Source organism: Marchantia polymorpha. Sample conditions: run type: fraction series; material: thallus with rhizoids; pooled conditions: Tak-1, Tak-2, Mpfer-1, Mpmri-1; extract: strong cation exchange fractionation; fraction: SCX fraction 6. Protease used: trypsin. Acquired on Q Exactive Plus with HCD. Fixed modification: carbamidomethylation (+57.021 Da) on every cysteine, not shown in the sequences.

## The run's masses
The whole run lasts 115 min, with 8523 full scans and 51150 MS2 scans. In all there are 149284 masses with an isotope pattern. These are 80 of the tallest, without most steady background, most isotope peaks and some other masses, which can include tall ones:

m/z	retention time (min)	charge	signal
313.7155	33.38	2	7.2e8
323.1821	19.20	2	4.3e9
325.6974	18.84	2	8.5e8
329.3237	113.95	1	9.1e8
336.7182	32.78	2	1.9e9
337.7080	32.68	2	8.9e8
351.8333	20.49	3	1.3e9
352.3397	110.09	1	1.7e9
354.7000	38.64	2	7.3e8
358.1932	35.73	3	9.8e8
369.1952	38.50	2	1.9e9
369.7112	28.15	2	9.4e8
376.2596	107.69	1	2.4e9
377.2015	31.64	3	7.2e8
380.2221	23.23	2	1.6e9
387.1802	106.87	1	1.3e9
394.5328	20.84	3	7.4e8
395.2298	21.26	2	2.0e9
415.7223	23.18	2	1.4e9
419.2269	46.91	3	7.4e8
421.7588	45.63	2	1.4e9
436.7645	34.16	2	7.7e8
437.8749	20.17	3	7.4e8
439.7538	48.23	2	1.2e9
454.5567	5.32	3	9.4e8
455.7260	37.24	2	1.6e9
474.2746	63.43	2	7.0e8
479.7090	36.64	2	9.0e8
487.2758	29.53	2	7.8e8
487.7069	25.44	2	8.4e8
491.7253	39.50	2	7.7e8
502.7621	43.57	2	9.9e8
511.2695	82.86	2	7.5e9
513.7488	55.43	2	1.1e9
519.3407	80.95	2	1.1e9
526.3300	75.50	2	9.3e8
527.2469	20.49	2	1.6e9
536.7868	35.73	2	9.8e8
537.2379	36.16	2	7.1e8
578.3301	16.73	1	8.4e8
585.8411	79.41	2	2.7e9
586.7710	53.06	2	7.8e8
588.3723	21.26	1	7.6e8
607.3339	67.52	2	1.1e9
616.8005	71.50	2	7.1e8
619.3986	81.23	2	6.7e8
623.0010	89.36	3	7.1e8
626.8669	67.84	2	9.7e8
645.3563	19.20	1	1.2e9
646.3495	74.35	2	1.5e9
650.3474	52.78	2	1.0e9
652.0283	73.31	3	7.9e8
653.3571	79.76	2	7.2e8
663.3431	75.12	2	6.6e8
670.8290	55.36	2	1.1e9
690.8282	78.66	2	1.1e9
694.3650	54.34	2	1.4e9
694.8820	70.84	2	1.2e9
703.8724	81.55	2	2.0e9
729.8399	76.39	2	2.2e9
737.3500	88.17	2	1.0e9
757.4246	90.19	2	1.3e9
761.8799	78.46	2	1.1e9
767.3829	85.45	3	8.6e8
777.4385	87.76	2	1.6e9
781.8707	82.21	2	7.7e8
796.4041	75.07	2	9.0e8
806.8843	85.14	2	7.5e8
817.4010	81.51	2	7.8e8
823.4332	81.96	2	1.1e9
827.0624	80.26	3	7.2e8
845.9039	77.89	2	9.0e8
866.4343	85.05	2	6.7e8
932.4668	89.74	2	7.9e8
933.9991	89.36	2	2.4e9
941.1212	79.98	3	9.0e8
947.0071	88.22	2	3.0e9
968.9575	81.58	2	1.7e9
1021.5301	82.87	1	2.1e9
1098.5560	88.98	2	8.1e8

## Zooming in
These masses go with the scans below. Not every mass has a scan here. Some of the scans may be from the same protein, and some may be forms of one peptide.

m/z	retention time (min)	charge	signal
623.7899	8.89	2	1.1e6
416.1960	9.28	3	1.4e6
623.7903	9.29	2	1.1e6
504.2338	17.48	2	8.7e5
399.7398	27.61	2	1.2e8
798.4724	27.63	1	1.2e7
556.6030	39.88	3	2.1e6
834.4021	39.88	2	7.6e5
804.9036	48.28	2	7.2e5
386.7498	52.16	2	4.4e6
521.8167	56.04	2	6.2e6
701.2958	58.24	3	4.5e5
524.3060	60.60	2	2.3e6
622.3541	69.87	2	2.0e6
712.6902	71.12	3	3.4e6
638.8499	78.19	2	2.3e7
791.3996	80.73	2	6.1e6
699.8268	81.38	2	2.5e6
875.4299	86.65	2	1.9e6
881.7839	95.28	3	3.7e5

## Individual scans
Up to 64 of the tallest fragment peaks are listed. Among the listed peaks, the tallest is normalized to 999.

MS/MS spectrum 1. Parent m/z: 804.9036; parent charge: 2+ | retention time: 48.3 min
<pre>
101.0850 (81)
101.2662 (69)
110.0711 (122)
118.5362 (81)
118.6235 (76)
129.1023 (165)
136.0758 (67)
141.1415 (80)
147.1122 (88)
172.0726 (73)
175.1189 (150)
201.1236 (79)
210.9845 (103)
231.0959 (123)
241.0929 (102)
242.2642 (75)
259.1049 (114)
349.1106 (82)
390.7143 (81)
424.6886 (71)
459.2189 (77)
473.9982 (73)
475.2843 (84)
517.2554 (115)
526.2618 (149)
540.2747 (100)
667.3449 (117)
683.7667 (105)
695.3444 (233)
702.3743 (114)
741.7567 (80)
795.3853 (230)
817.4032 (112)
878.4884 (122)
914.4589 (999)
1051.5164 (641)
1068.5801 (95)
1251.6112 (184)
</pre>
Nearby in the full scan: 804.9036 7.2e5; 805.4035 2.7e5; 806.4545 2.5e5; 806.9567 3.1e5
Peak identities:
- 914.4589: y8+
- 1051.5164: y9+
- 695.3444: b7+
- 175.1189: y1+
- 526.2618: y9++
- 110.0711: immonium H
- 667.3449: y12-NH3++
- 517.2554: y9-H2O++
- 259.1049: b3+
- 702.3743: y6+
- 817.4032: y7+
- 241.0929: b3-H2O+
- 540.2747: b6-H2O+
- 201.1236: int(VT)
- 459.2189: b5+
- 172.0726: b2+
Match: GNSVTVHPDEDVIAR (0.99)
Source protein: FAD-binding domain-containing protein (AXG93_1390s1150, A0A176W9P3)

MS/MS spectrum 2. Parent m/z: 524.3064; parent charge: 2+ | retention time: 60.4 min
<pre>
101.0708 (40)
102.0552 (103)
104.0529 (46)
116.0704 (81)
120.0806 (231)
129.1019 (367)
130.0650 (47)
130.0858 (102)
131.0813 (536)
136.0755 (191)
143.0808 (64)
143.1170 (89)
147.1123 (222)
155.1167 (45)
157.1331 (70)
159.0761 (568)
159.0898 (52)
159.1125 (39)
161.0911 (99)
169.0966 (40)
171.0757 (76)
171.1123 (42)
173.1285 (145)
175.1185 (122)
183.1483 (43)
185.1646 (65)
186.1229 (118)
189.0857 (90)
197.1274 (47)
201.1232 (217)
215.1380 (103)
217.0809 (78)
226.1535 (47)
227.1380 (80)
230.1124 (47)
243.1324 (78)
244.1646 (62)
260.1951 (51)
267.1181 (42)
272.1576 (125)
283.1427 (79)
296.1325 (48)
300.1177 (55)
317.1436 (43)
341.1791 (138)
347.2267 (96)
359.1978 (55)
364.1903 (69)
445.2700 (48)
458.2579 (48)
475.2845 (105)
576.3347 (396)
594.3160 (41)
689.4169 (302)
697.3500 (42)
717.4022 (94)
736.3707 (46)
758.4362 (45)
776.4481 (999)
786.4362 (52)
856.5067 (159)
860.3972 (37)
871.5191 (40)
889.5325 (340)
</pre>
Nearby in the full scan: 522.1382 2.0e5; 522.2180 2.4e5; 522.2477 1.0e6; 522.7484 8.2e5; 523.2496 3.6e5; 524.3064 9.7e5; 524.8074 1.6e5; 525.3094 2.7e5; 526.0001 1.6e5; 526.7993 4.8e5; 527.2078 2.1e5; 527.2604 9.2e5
Peak identities:
- 776.4481: y7+
- 159.0761: b2+
- 131.0813: a2+
- 576.3347: y5+
- 129.1019: y1-H2O+
- 889.5325: y8+
- 689.4169: y6+
- 147.1123: y1+
- 201.1232: int(LS)
- 173.1285: int(LS-CO)
- 341.1791: b4-H2O+
- 272.1576: b3+
- 475.2845: y4+
- 215.1380: int(IT)
- 130.0858: y1-NH3+
- 347.2267: y3+
- 244.1646: a3+
- 260.1951: y2+
- 458.2579: y4-NH3+
- 445.2700: y8++
- 230.1124: int(TQ)
- 197.1274: int(IT-H2O)
- 758.4362: y7-H2O+
- 317.1436: int(TQS)
- 871.5191: y8-H2O+
- 101.0708: immonium Q
Match: SALSITQSLK (0.99)
Source protein: phospholipase D (MARPO_0353s0001, A0A2R6VYY9)

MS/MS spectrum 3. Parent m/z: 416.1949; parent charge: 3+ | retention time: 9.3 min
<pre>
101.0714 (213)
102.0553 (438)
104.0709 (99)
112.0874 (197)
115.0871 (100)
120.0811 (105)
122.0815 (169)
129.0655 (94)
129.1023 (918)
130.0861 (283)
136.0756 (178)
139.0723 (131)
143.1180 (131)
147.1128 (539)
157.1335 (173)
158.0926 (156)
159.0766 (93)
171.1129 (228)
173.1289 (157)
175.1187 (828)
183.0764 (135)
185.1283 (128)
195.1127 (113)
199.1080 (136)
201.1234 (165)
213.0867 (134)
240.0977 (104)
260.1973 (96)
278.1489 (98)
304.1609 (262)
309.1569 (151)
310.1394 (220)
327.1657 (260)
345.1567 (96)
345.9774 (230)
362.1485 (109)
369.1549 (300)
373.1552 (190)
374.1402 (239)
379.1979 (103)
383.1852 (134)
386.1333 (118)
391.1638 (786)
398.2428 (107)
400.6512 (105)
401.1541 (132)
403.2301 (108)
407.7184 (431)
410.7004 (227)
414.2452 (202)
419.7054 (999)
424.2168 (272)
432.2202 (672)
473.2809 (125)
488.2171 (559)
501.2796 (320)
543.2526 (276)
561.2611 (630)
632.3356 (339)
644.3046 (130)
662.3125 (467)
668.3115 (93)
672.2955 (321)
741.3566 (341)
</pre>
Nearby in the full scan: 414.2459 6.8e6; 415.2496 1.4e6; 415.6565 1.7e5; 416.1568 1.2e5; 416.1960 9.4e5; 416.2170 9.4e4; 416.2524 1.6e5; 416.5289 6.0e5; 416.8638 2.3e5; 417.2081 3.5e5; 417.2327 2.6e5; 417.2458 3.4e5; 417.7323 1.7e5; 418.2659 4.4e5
Peak identities:
- 419.7054: y7-H2O++
- 175.1187: y1+
- 391.1638: b3+
- 432.2202: y3+
- 561.2611: y4+
- 488.2171: b4+
- 662.3125: y5+
- 102.0553: immonium E
- 741.3566: y6-H2O+
- 543.2526: y4-H2O+
- 424.2168: b4-CH4SO+
- 304.1609: y2+
- 327.1657: b3-CH4SO+
- 374.1402: b3-NH3+
- 171.1129: int(PT-CO)
- 310.1394: int(DPP)
- 101.0714: immonium Q
- 112.0874: immonium R-NH3
- 373.1552: b3-H2O+
- 158.0926: y1-NH3+
- 199.1080: int(PT)
- 213.0867: int(DP)
- 644.3046: y5-H2O+
- 195.1127: int(PP)
- 668.3115: b6-H2O+
Match: KM(+15.99)DPPTEQER (0.99)
Source protein: Protein arginine N-methyltransferase (AXG93_2779s1050, A0A176W3E1)

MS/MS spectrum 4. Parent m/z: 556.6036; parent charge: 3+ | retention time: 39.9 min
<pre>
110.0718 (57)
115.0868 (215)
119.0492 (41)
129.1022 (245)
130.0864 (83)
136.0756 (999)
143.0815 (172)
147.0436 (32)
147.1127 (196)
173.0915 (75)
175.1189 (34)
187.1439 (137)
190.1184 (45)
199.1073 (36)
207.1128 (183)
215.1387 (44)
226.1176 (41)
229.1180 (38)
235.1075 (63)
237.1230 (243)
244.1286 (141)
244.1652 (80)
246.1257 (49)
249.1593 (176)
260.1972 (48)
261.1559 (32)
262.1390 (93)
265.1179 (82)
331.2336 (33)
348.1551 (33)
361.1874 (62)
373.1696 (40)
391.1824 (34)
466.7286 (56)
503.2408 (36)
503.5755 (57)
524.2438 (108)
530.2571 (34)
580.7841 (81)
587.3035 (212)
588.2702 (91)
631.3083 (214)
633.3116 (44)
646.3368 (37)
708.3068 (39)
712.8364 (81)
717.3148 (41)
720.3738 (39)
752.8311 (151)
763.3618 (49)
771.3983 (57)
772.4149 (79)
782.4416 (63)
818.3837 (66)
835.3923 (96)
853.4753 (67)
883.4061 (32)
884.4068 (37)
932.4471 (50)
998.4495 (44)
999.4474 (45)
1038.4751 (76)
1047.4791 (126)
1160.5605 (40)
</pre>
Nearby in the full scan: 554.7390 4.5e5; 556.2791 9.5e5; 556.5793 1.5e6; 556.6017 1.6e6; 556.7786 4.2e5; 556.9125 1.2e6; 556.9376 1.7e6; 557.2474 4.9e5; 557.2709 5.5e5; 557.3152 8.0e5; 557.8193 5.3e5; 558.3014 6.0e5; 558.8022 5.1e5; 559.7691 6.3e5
Peak identities:
- 136.0756: immonium Y
- 129.1022: y1-H2O+
- 237.1230: int(TY-CO)
- 115.0868: a2+
- 631.3083: y11++
- 587.3035: y5+
- 147.1127: y1+
- 143.0815: b2+
- 752.8311: b14-NH3++
- 244.1286: b3+
- 187.1439: int(TI-CO)
- 1047.4791: y9+
- 524.2438: y9++
- 262.1390: y2+
- 130.0864: y1-NH3+
- 265.1179: int(TY)
- 580.7841: y10++
- 712.8364: y12++
- 772.4149: y7+
- 173.0915: int(AT)
- 466.7286: y8++
- 932.4471: y8+
- 763.3618: y13++
- 215.1387: int(TI)
- 226.1176: b3-H2O+
- 373.1696: y3-H2O+
- 1160.5605: y10+
- 229.1180: int(ID)
- 391.1824: y3+
Match: AATYTIDCGKPVEDK (0.99)
Source protein: Large ribosomal subunit protein eL22 (AXG93_1520s1030, A0A176VGD8)
Further peaks fit a co-eluting peptide: YAEEHGYGDADEAIK (3+, m/z 556.58): b2+ 235.1075, y2+ 260.1972, y3+ 331.2336, y6+ 646.3368, y8+ 818.3837, y10+ 1038.4751

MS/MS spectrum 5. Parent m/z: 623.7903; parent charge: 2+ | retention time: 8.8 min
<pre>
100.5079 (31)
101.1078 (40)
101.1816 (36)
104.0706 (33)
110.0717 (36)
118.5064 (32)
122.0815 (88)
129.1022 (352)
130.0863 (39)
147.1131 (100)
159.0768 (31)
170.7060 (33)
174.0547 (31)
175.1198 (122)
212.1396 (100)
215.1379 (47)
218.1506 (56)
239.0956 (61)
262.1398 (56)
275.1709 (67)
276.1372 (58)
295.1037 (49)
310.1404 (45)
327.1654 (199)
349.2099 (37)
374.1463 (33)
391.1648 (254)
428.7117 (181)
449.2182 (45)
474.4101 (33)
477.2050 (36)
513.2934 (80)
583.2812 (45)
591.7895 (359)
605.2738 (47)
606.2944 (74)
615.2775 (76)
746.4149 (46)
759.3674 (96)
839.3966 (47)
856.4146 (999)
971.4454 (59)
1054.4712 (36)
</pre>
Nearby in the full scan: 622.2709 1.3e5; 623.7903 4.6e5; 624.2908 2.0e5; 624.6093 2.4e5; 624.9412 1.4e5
Peak identities:
- 856.4146: y7+
- 591.7895: parent-CH4SO++
- 391.1648: b3+
- 327.1654: b3-CH4SO+
- 428.7117: y7++
- 175.1198: y1+
- 212.1396: b2-CH4SO+
- 759.3674: y6+
- 615.2775: parent-NH3++
- 971.4454: y8+
- 276.1372: b2+
- 839.3966: y7-NH3+
- 310.1404: int(DPP)
- 101.1078: a1+
Match: KM(+15.99)DPPTEQER (0.90)
Source protein: Protein arginine N-methyltransferase (AXG93_2779s1050, A0A176W3E1)

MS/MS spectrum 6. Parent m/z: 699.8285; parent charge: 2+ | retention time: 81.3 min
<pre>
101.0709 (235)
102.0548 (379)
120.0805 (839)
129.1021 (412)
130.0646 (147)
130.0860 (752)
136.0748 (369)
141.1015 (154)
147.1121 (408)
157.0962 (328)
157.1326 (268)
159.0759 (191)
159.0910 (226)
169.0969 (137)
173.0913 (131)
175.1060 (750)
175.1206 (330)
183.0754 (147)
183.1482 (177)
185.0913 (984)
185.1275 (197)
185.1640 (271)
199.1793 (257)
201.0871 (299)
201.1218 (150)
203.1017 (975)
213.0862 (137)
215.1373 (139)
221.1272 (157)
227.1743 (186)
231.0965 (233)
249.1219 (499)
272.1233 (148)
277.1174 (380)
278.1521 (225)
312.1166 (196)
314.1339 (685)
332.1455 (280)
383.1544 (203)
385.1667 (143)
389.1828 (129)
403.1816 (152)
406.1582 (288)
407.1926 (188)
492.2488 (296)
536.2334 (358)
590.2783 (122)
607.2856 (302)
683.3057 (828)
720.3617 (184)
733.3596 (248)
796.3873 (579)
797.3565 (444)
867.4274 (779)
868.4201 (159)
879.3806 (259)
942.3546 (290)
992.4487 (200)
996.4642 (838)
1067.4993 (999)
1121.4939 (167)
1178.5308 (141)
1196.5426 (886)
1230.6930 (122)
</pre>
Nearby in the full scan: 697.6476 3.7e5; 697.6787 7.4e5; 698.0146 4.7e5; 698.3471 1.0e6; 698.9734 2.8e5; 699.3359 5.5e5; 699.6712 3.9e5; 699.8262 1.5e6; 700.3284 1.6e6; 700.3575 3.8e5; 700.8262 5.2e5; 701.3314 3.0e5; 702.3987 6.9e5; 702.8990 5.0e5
Peak identities:
- 1067.4993: y9+
- 185.0913: b2-H2O+
- 203.1017: b2+
- 1196.5426: y10+
- 120.0805: immonium F
- 996.4642: y8+
- 683.3057: y5+
- 867.4274: y7+
- 130.0860: y1-NH3+
- 175.1060: a2+
- 314.1339: b3-H2O+
- 796.3873: y6+
- 249.1219: int(FE-CO)
- 129.1021: y1-H2O+
- 147.1121: y1+
- 277.1174: int(FE)
- 102.0548: immonium E
- 536.2334: y4+
- 201.0871: int(EA)
- 406.1582: int(FEE)
- 332.1455: b3+
- 157.1326: int(AI-CO)
- 231.0965: int(TE)
- 278.1521: y2+
- 992.4487: b9+
- 185.1275: int(AI)
- 407.1926: y3+
- 1121.4939: b10+
- 403.1816: b4+
- 272.1233: int(AEA)
- 183.0754: int(EA-H2O)
- 385.1667: b4-H2O+
- 1178.5308: y10-H2O+
- 213.0862: int(TE-H2O)
- 173.0913: int(EA-CO)
- 389.1828: y3-H2O+
Match: TTEAEAIFEEMK (0.99)
Source protein: PROP1-like PPR domain-containing protein (AXG93_242s1520, A0A176VMZ0)

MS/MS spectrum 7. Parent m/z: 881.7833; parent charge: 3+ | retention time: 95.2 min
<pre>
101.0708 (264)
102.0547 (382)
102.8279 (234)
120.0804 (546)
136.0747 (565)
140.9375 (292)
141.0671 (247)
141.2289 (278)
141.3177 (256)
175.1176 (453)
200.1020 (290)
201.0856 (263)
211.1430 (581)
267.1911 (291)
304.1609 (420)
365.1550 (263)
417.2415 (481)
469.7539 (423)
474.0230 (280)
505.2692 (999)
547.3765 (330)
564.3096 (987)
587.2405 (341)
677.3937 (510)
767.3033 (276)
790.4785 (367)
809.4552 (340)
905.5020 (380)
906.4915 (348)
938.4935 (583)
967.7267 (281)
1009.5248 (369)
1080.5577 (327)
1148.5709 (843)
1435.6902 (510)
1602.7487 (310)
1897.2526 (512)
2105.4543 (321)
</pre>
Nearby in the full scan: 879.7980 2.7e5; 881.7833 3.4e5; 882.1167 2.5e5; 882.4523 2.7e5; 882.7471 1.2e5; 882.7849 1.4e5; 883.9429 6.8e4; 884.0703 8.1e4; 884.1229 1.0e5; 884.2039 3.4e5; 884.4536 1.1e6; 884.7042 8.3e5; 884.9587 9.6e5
Peak identities:
- 564.3096: y4+
- 1148.5709: y9+
- 938.4935: b9+
- 211.1430: b2+
- 120.0804: immonium F
- 677.3937: y5+
- 1435.6902: y12+
- 417.2415: y3+
- 175.1176: y1+
- 304.1609: y2+
- 102.0547: immonium E
- 905.5020: y7+
- 1009.5248: b10+
- 790.4785: y6+
- 809.4552: b8+
- 1080.5577: b11+
- 200.1020: int(AQ)
- 101.0708: immonium Q
- 201.0856: int(EA)
Match: IPLVSPAMEAAQGTENEDLLFLER (0.99)
Source protein: Protein arginine N-methyltransferase (AXG93_2779s1050, A0A176W3E1)

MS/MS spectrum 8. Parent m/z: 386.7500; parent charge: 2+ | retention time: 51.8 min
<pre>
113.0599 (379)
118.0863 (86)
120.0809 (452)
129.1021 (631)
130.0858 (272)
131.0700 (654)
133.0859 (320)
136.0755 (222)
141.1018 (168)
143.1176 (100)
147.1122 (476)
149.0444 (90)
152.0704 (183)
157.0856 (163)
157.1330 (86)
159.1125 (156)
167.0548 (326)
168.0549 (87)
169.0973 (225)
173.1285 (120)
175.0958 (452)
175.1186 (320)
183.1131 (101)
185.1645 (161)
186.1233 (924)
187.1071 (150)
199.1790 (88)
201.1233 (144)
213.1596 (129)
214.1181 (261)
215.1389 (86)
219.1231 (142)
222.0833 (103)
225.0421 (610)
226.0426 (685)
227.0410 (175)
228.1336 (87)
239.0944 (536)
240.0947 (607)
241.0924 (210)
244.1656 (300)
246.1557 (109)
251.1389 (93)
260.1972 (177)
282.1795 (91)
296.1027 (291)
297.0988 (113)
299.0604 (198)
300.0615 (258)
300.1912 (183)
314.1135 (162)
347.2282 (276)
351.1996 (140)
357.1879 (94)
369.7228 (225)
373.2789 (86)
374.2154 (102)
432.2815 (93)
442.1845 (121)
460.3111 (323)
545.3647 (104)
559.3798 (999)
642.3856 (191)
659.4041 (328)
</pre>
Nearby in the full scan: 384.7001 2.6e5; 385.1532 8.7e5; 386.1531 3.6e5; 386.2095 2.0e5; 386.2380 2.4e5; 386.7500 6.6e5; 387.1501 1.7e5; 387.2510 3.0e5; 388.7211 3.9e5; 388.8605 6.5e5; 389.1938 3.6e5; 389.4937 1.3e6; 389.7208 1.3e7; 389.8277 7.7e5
Peak identities:
- 559.3798: y5+
- 186.1233: a2+
- 129.1021: y1-H2O+
- 147.1122: y1+
- 460.3111: y4+
- 347.2282: y3+
- 130.0858: y1-NH3+
- 214.1181: b2+
- 300.1912: int(VLS)
- 260.1972: y2+
- 282.1795: int(VLS-H2O)
Match: NVVLSLK (0.95)
Source protein: NIF system FeS cluster assembly NifU C-terminal domain-containing protein (AXG93_3544s1000, A0A176VPP8)

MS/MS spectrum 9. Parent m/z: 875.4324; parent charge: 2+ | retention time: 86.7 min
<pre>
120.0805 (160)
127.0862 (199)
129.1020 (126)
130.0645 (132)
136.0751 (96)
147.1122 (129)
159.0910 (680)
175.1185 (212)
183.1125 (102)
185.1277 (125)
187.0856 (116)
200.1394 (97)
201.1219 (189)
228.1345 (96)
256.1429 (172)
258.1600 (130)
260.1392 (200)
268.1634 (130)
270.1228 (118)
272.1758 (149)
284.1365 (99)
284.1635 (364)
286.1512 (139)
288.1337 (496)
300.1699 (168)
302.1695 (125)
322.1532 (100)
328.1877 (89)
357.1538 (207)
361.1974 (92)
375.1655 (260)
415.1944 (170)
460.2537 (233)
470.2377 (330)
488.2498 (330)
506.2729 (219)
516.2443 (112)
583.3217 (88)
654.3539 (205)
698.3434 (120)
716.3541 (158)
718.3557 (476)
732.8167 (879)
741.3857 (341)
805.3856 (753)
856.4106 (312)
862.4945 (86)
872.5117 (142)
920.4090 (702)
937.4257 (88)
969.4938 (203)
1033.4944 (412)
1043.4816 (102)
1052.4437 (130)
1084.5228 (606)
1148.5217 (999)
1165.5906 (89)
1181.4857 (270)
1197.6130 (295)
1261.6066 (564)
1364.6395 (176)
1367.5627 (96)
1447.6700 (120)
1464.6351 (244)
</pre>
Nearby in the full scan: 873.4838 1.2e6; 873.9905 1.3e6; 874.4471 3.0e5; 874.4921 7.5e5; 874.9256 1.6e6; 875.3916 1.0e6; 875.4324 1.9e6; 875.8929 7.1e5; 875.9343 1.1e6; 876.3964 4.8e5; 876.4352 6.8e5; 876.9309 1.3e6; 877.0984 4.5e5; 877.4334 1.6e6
Peak identities:
- 1148.5217: y10+
- 805.3856: y7+
- 920.4090: y8+
- 159.0910: immonium W
- 1084.5228: y10-CH4SO+
- 1261.6066: y11+
- 288.1337: int(TW)
- 718.3557: y6+
- 1033.4944: y9+
- 284.1635: b3-H2O+
- 741.3857: y7-CH4SO+
- 488.2498: b4+
- 470.2377: b4-H2O+
- 856.4106: y8-CH4SO+
- 1197.6130: y11-CH4SO+
- 375.1655: int(STW)
- 460.2537: a4+
- 506.2729: y4+
- 175.1185: y1+
- 357.1538: int(STW-H2O)
- 654.3539: y6-CH4SO+
- 969.4938: y9-CH4SO+
- 260.1392: int(TW-CO)
- 201.1219: b2+
- 415.1944: int(WLD)
- 300.1699: int(WL)
- 716.3541: b6+
- 272.1758: int(WL-CO)
- 185.1277: int(AL)
- 302.1695: b3+
- 698.3434: b6-H2O+
- 1447.6700: y12+
- 270.1228: int(TW-H2O)
- 516.2443: int(TWLD)
- 183.1125: b2-H2O+
- 322.1532: y2+
- 583.3217: b5-H2O+
Match: ISTWLDLDSPDALM(+15.99)R selected as M+1 (0.99)
Source protein: Protein arginine N-methyltransferase (AXG93_2779s1050, A0A176W3E1)

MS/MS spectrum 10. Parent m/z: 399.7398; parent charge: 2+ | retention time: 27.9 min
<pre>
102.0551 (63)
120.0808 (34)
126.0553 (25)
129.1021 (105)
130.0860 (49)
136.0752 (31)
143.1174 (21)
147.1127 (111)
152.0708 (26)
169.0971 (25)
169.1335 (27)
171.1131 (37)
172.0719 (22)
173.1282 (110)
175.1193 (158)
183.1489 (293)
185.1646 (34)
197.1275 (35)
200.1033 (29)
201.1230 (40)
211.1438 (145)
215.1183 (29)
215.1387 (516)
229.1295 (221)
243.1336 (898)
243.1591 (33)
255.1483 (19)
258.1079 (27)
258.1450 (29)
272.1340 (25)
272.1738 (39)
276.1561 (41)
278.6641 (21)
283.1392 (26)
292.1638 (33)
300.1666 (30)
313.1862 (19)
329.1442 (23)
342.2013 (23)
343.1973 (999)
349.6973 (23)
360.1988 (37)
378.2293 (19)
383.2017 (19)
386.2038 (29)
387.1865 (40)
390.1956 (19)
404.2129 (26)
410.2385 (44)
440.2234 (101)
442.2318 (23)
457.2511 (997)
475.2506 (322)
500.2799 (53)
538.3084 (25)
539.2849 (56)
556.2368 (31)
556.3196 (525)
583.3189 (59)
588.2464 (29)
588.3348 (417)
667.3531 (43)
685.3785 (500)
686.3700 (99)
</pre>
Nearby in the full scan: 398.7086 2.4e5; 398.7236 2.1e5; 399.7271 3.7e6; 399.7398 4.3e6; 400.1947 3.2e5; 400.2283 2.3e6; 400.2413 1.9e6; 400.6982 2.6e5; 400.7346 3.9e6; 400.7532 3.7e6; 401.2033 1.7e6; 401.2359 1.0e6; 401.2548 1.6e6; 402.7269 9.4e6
Peak identities:
- 343.1973: y6++
- 588.3348: y5+
- 475.2506: y4+
- 183.1489: a2+
- 211.1438: b2+
- 147.1127: y1+
- 129.1021: y1-H2O+
- 102.0551: immonium E
- 539.2849: int(PLAQE)
- 130.0860: y1-NH3+
- 410.2385: int(PLAQ)
- 276.1561: y2+
- 387.1865: y3-NH3+
- 386.2038: y3-H2O+
- 258.1450: y2-H2O+
- 404.2129: y3+
- 329.1442: int(AQE)
- 442.2318: int(LAQE)
- 313.1862: int(LAQ)
Match: LPLAQEK (0.99)
Source protein: S-protein homolog (Mp_3g13480, A0AAF6B0F3)
Further peaks fit a co-eluting peptide: IEVPANR (2+, m/z 399.73): y1+ 175.1193, b2+ 243.1336, b3+ 342.2013, y3+ 360.1988, y4+ 457.2511, y5+ 556.3196

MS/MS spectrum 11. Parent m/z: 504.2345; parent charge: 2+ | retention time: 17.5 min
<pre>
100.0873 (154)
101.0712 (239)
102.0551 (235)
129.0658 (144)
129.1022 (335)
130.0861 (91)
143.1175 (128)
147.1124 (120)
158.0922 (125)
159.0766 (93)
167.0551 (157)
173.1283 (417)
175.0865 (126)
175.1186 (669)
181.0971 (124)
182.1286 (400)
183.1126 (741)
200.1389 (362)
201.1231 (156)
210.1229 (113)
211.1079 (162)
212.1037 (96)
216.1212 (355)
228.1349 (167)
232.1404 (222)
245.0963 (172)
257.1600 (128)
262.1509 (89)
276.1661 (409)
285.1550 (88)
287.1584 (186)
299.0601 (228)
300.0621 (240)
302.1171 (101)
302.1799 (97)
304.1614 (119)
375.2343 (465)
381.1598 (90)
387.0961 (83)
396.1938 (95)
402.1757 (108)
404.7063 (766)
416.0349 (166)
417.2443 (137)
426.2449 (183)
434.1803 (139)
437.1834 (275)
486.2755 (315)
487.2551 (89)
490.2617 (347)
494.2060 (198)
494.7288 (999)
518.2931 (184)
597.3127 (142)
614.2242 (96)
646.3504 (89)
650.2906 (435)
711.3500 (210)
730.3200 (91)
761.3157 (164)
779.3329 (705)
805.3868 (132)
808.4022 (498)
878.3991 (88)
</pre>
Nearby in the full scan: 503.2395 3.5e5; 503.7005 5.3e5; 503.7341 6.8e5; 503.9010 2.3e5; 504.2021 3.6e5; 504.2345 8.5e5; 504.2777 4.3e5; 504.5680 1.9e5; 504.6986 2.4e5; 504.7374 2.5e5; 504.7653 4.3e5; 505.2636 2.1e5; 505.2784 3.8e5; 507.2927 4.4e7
Peak identities:
- 494.7288: parent-H2O++
- 779.3329: y6+
- 175.1186: y1+
- 375.2343: y3+
- 650.2906: y5+
- 276.1661: y2+
- 200.1389: a2+
- 490.2617: y4+
- 101.0712: a1+
- 102.0551: immonium E
- 228.1349: b2+
- 761.3157: y6-H2O+
- 211.1079: b2-NH3+
- 158.0922: y1-NH3+
- 210.1229: b2-H2O+
- 614.2242: b5-H2O+
- 878.3991: y7+
Match: QVECDVTR selected as M+1 (0.99)
Source protein: S-protein homolog (Mp_3g13480, A0AAF6B0F3)

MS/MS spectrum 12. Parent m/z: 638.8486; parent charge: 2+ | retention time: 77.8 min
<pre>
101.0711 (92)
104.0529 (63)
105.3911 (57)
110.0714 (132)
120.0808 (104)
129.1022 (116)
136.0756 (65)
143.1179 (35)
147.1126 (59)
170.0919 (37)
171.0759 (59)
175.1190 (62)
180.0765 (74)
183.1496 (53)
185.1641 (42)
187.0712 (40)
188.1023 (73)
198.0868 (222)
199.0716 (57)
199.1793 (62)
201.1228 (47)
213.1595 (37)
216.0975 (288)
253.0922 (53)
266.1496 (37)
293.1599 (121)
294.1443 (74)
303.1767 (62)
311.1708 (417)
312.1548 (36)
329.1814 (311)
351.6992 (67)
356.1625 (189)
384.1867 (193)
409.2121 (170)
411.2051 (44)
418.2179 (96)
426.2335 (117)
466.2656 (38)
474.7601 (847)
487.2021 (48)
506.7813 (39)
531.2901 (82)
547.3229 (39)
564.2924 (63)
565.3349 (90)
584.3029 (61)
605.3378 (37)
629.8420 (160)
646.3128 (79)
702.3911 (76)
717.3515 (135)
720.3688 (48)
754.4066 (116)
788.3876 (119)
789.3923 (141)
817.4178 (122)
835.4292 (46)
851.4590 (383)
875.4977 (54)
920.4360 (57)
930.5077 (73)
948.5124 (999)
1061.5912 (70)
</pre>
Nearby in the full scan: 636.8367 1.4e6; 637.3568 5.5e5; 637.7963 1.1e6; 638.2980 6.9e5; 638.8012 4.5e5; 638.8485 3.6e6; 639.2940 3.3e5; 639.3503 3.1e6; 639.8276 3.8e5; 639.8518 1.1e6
Peak identities:
- 948.5124: y9+
- 474.7601: y9++
- 311.1708: b3-H2O+
- 851.4590: y8+
- 329.1814: b3+
- 216.0975: b2+
- 198.0868: b2-H2O+
- 384.1867: y3+
- 629.8420: parent-H2O++
- 110.0714: immonium H
- 426.2335: b4+
- 754.4066: y7+
- 101.0711: a1+
- 565.3349: int(PPGLTV)
- 188.1023: a2+
- 930.5077: y9-H2O+
- 1061.5912: y10+
- 564.2924: b11-H2O++
- 584.3029: y5+
- 199.0716: b2-NH3+
- 875.4977: b9-H2O+
- 253.0922: int(HD)
- 201.1228: int(SL)
- 506.7813: b10-H2O++
- 466.2656: int(PPGLT)
- 605.3378: int(PGLTVH)
- 312.1548: b3-NH3+
Match: QSLPPGLTVHDL (0.99)
Source protein: 60S ribosomal protein L38 (Mp_7g14520, A0AAF6BZK6)

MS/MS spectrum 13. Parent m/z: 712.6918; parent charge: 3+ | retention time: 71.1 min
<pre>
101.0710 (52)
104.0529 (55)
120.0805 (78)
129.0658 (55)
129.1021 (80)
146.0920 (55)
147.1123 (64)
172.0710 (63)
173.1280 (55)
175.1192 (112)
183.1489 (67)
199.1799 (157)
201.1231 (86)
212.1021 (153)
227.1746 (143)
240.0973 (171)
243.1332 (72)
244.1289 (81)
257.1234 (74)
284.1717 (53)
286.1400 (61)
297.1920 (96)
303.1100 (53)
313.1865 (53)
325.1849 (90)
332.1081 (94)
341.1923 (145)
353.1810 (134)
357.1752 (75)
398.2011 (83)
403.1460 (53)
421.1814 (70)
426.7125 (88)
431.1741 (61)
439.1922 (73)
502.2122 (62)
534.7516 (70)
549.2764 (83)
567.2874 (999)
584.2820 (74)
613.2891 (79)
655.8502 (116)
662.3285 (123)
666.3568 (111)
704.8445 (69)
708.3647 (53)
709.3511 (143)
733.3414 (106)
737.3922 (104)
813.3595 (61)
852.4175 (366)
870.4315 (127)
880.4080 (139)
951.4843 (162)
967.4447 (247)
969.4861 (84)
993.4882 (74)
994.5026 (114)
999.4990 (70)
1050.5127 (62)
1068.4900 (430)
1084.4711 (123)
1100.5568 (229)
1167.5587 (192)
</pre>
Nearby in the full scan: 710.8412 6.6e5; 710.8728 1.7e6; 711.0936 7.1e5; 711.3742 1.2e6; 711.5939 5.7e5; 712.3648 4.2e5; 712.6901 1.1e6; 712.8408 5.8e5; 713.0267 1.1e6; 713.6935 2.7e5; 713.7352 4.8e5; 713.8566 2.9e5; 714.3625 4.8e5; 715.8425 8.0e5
Peak identities:
- 567.2874: y5+
- 1068.4900: y10+
- 852.4175: y8+
- 967.4447: y9+
- 1167.5587: y11+
- 240.0973: b2-NH3+
- 951.4843: b9-H2O+
- 341.1923: y3+
- 709.3511: b6-NH3+
- 353.1810: b3-NH3+
- 870.4315: b8+
- 662.3285: y13++
- 666.3568: y6+
- 737.3922: y7+
- 332.1081: int(TDD)
- 426.7125: y8++
- 201.1231: int(LS)
- 549.2764: y5-H2O+
- 244.1289: int(SGV)
- 129.1021: y1-H2O+
- 613.2891: b5+
- 357.1752: int(LEN)
- 584.2820: y11++
- 257.1234: b2+
- 243.1332: int(LE)
- 421.1814: int(PEGH)
- 534.7516: y10++
- 147.1123: y1+
- 431.1741: int(VTDD)
- 286.1400: int(DAV)
- 173.1280: int(LS-CO)
- 284.1717: y2+
- 708.3647: b6-H2O+
- 403.1460: int(TDDA)
- 101.0710: a1+
Match: QQLENLSGVVTDDAVPEGHK (0.99)
Source protein: NIF system FeS cluster assembly NifU C-terminal domain-containing protein (AXG93_3544s1000, A0A176VPP8)

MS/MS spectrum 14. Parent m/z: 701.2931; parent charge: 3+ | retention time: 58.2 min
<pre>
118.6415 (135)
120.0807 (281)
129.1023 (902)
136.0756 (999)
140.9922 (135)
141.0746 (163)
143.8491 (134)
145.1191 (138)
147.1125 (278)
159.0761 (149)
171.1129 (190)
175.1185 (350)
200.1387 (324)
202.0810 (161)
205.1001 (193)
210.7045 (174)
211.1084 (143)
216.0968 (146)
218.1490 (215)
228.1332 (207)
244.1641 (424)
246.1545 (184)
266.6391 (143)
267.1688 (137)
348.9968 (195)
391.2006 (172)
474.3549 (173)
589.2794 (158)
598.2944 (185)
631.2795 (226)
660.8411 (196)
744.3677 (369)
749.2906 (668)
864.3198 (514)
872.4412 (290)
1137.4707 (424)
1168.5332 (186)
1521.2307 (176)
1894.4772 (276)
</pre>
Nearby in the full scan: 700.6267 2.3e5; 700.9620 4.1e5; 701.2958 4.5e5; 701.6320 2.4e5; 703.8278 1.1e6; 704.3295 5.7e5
Peak identities:
- 136.0756: immonium Y
- 129.1023: y1-H2O+
- 749.2906: y7+
- 864.3198: y8+
- 1137.4707: b10+
- 744.3677: b7+
- 200.1387: b2+
- 147.1125: y1+
- 631.2795: b6+
- 218.1490: y2+
Match: KAMGENLYDDVDGEDDDAK selected as M+2 (0.90)
Source protein: NIF system FeS cluster assembly NifU C-terminal domain-containing protein (AXG93_3544s1000, A0A176VPP8)

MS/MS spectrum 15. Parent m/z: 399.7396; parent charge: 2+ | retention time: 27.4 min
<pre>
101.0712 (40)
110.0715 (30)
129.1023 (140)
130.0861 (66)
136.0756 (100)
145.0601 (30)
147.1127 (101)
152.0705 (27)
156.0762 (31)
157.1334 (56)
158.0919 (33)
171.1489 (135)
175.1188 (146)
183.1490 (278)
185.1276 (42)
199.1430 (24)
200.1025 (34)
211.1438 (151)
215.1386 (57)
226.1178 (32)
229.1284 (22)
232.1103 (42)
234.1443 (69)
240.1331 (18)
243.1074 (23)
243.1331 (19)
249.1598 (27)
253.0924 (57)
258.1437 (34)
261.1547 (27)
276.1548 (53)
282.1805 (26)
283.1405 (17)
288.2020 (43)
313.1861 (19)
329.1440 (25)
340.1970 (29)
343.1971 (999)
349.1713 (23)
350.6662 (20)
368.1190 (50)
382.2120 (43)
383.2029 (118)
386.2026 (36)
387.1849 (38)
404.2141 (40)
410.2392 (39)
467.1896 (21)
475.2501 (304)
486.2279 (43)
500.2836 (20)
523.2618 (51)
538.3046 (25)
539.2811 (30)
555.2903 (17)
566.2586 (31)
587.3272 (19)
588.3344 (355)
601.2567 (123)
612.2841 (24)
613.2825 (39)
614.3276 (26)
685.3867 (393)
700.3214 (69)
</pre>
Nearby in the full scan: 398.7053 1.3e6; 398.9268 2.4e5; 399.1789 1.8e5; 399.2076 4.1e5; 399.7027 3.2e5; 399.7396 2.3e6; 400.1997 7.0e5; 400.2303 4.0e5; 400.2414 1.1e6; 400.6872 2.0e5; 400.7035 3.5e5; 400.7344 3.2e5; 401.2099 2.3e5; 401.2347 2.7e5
The same precursor as scan 10. Shared peaks include scan 10's b2+, y1+, y2+, y3+, y4+, y5+ and y6++.
Peak identities:
- 343.1971: y6++
- 685.3867: y6+
- 588.3344: y5+
- 475.2501: y4+
- 183.1490: a2+
- 211.1438: b2+
- 129.1023: y1-H2O+
- 147.1127: y1+
- 130.0861: y1-NH3+
- 157.1334: int(LA-CO)
- 276.1548: y2+
- 185.1276: int(LA)
- 101.0712: immonium Q
- 404.2141: y3+
- 410.2392: int(PLAQ)
- 387.1849: y3-NH3+
- 386.2026: y3-H2O+
- 258.1437: y2-H2O+
- 200.1025: int(AQ)
- 539.2811: int(PLAQE)
- 282.1805: int(PLA)
- 329.1440: int(AQE)
- 313.1861: int(LAQ)
Match: LPLAQEK (0.99)
Source protein: S-protein homolog (Mp_3g13480, A0AAF6B0F3)

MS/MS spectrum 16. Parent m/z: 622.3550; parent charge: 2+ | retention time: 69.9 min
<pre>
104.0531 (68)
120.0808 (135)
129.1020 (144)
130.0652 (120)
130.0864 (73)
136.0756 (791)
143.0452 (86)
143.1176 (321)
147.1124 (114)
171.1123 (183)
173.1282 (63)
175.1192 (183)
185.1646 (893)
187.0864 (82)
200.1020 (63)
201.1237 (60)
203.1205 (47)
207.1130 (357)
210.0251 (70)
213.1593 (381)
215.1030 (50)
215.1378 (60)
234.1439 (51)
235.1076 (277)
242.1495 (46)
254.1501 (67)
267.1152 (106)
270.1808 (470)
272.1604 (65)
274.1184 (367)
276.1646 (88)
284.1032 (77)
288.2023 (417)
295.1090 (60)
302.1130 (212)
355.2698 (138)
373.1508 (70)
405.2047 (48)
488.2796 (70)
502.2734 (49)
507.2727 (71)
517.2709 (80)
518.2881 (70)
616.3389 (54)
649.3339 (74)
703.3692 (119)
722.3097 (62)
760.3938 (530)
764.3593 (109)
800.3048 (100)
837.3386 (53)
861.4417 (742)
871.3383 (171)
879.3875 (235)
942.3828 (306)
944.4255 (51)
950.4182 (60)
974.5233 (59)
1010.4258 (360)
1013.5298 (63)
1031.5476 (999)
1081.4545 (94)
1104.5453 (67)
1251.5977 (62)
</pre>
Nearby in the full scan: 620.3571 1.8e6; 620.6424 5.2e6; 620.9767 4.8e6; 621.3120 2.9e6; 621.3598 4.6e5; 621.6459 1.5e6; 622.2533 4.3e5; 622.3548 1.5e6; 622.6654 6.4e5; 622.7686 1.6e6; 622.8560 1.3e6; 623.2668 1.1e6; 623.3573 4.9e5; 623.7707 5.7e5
Peak identities:
- 1031.5476: y10+
- 185.1646: a2+
- 861.4417: y8+
- 760.3938: y7+
- 270.1808: b3+
- 288.2023: y2+
- 213.1593: b2+
- 143.1176: int(GL-CO)
- 171.1123: int(GL)
- 175.1192: y1+
- 703.3692: y6+
- 517.2709: y4+
- 507.2727: y10-H2O++
- 254.1501: int(GLT-H2O)
- 272.1604: int(GLT)
- 1013.5298: y10-H2O+
- 215.1378: int(LT)
- 974.5233: y9+
- 616.3389: y5+
Match: LVGLTGSVNDIR (0.99)
Source protein: Thioredoxin domain-containing protein (AXG93_872s1270, A0A176VJL9)

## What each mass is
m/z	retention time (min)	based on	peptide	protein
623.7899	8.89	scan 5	KM(+15.99)DPPTEQER	Protein arginine N-methyltransferase (A0A176W3E1)
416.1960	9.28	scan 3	KM(+15.99)DPPTEQER	Protein arginine N-methyltransferase (A0A176W3E1)
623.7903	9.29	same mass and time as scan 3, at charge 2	KM(+15.99)DPPTEQER	Protein arginine N-methyltransferase (A0A176W3E1)
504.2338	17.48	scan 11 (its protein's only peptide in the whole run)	QVECDVTR selected as M+1	S-protein homolog (A0AAF6B0F3) (rests on one peptide)
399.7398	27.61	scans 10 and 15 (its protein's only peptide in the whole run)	LPLAQEK	S-protein homolog (A0AAF6B0F3) (rests on one peptide)
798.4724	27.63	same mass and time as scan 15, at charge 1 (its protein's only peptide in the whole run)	LPLAQEK	S-protein homolog (A0AAF6B0F3) (rests on one peptide)
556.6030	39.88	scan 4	AATYTIDCGKPVEDK	Large ribosomal subunit protein eL22 (A0A176VGD8)
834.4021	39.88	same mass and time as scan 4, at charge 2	AATYTIDCGKPVEDK	Large ribosomal subunit protein eL22 (A0A176VGD8)
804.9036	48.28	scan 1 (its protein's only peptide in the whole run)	GNSVTVHPDEDVIAR	FAD-binding domain-containing protein (A0A176W9P3) (rests on one peptide)
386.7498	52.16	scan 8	NVVLSLK	NIF system FeS cluster assembly NifU C-terminal domain-containing protein (A0A176VPP8)
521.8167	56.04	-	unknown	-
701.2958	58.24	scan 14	KAMGENLYDDVDGEDDDAK selected as M+2	NIF system FeS cluster assembly NifU C-terminal domain-containing protein (A0A176VPP8)
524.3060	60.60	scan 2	SALSITQSLK	phospholipase D (A0A2R6VYY9)
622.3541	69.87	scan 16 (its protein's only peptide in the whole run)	LVGLTGSVNDIR	Thioredoxin domain-containing protein (A0A176VJL9) (rests on one peptide)
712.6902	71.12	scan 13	QQLENLSGVVTDDAVPEGHK	NIF system FeS cluster assembly NifU C-terminal domain-containing protein (A0A176VPP8)
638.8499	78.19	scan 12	QSLPPGLTVHDL	60S ribosomal protein L38 (A0AAF6BZK6)
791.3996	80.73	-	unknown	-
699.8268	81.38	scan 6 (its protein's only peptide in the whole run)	TTEAEAIFEEMK	PROP1-like PPR domain-containing protein (A0A176VMZ0) (rests on one peptide)
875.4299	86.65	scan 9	ISTWLDLDSPDALM(+15.99)R selected as M+1	Protein arginine N-methyltransferase (A0A176W3E1)
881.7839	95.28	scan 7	IPLVSPAMEAAQGTENEDLLFLER	Protein arginine N-methyltransferase (A0A176W3E1)

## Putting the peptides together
- Scans 3, 5, 7 and 9: 3 peptides of Protein arginine N-methyltransferase (AXG93_2779s1050, A0A176W3E1). These scans cover residues 88-102, 180-203 and 341-350 of its 687 residues.
- Scans 8, 13 and 14: 3 peptides of NIF system FeS cluster assembly NifU C-terminal domain-containing protein (AXG93_3544s1000, A0A176VPP8). These scans cover residues 72-91, 161-167 and 251-269 of its 483 residues.
- Scans 10, 11 and 15: 2 peptides of S-protein homolog (Mp_3g13480, A0AAF6B0F3). These scans cover residues 85-92 and 96-102 of its 169 residues.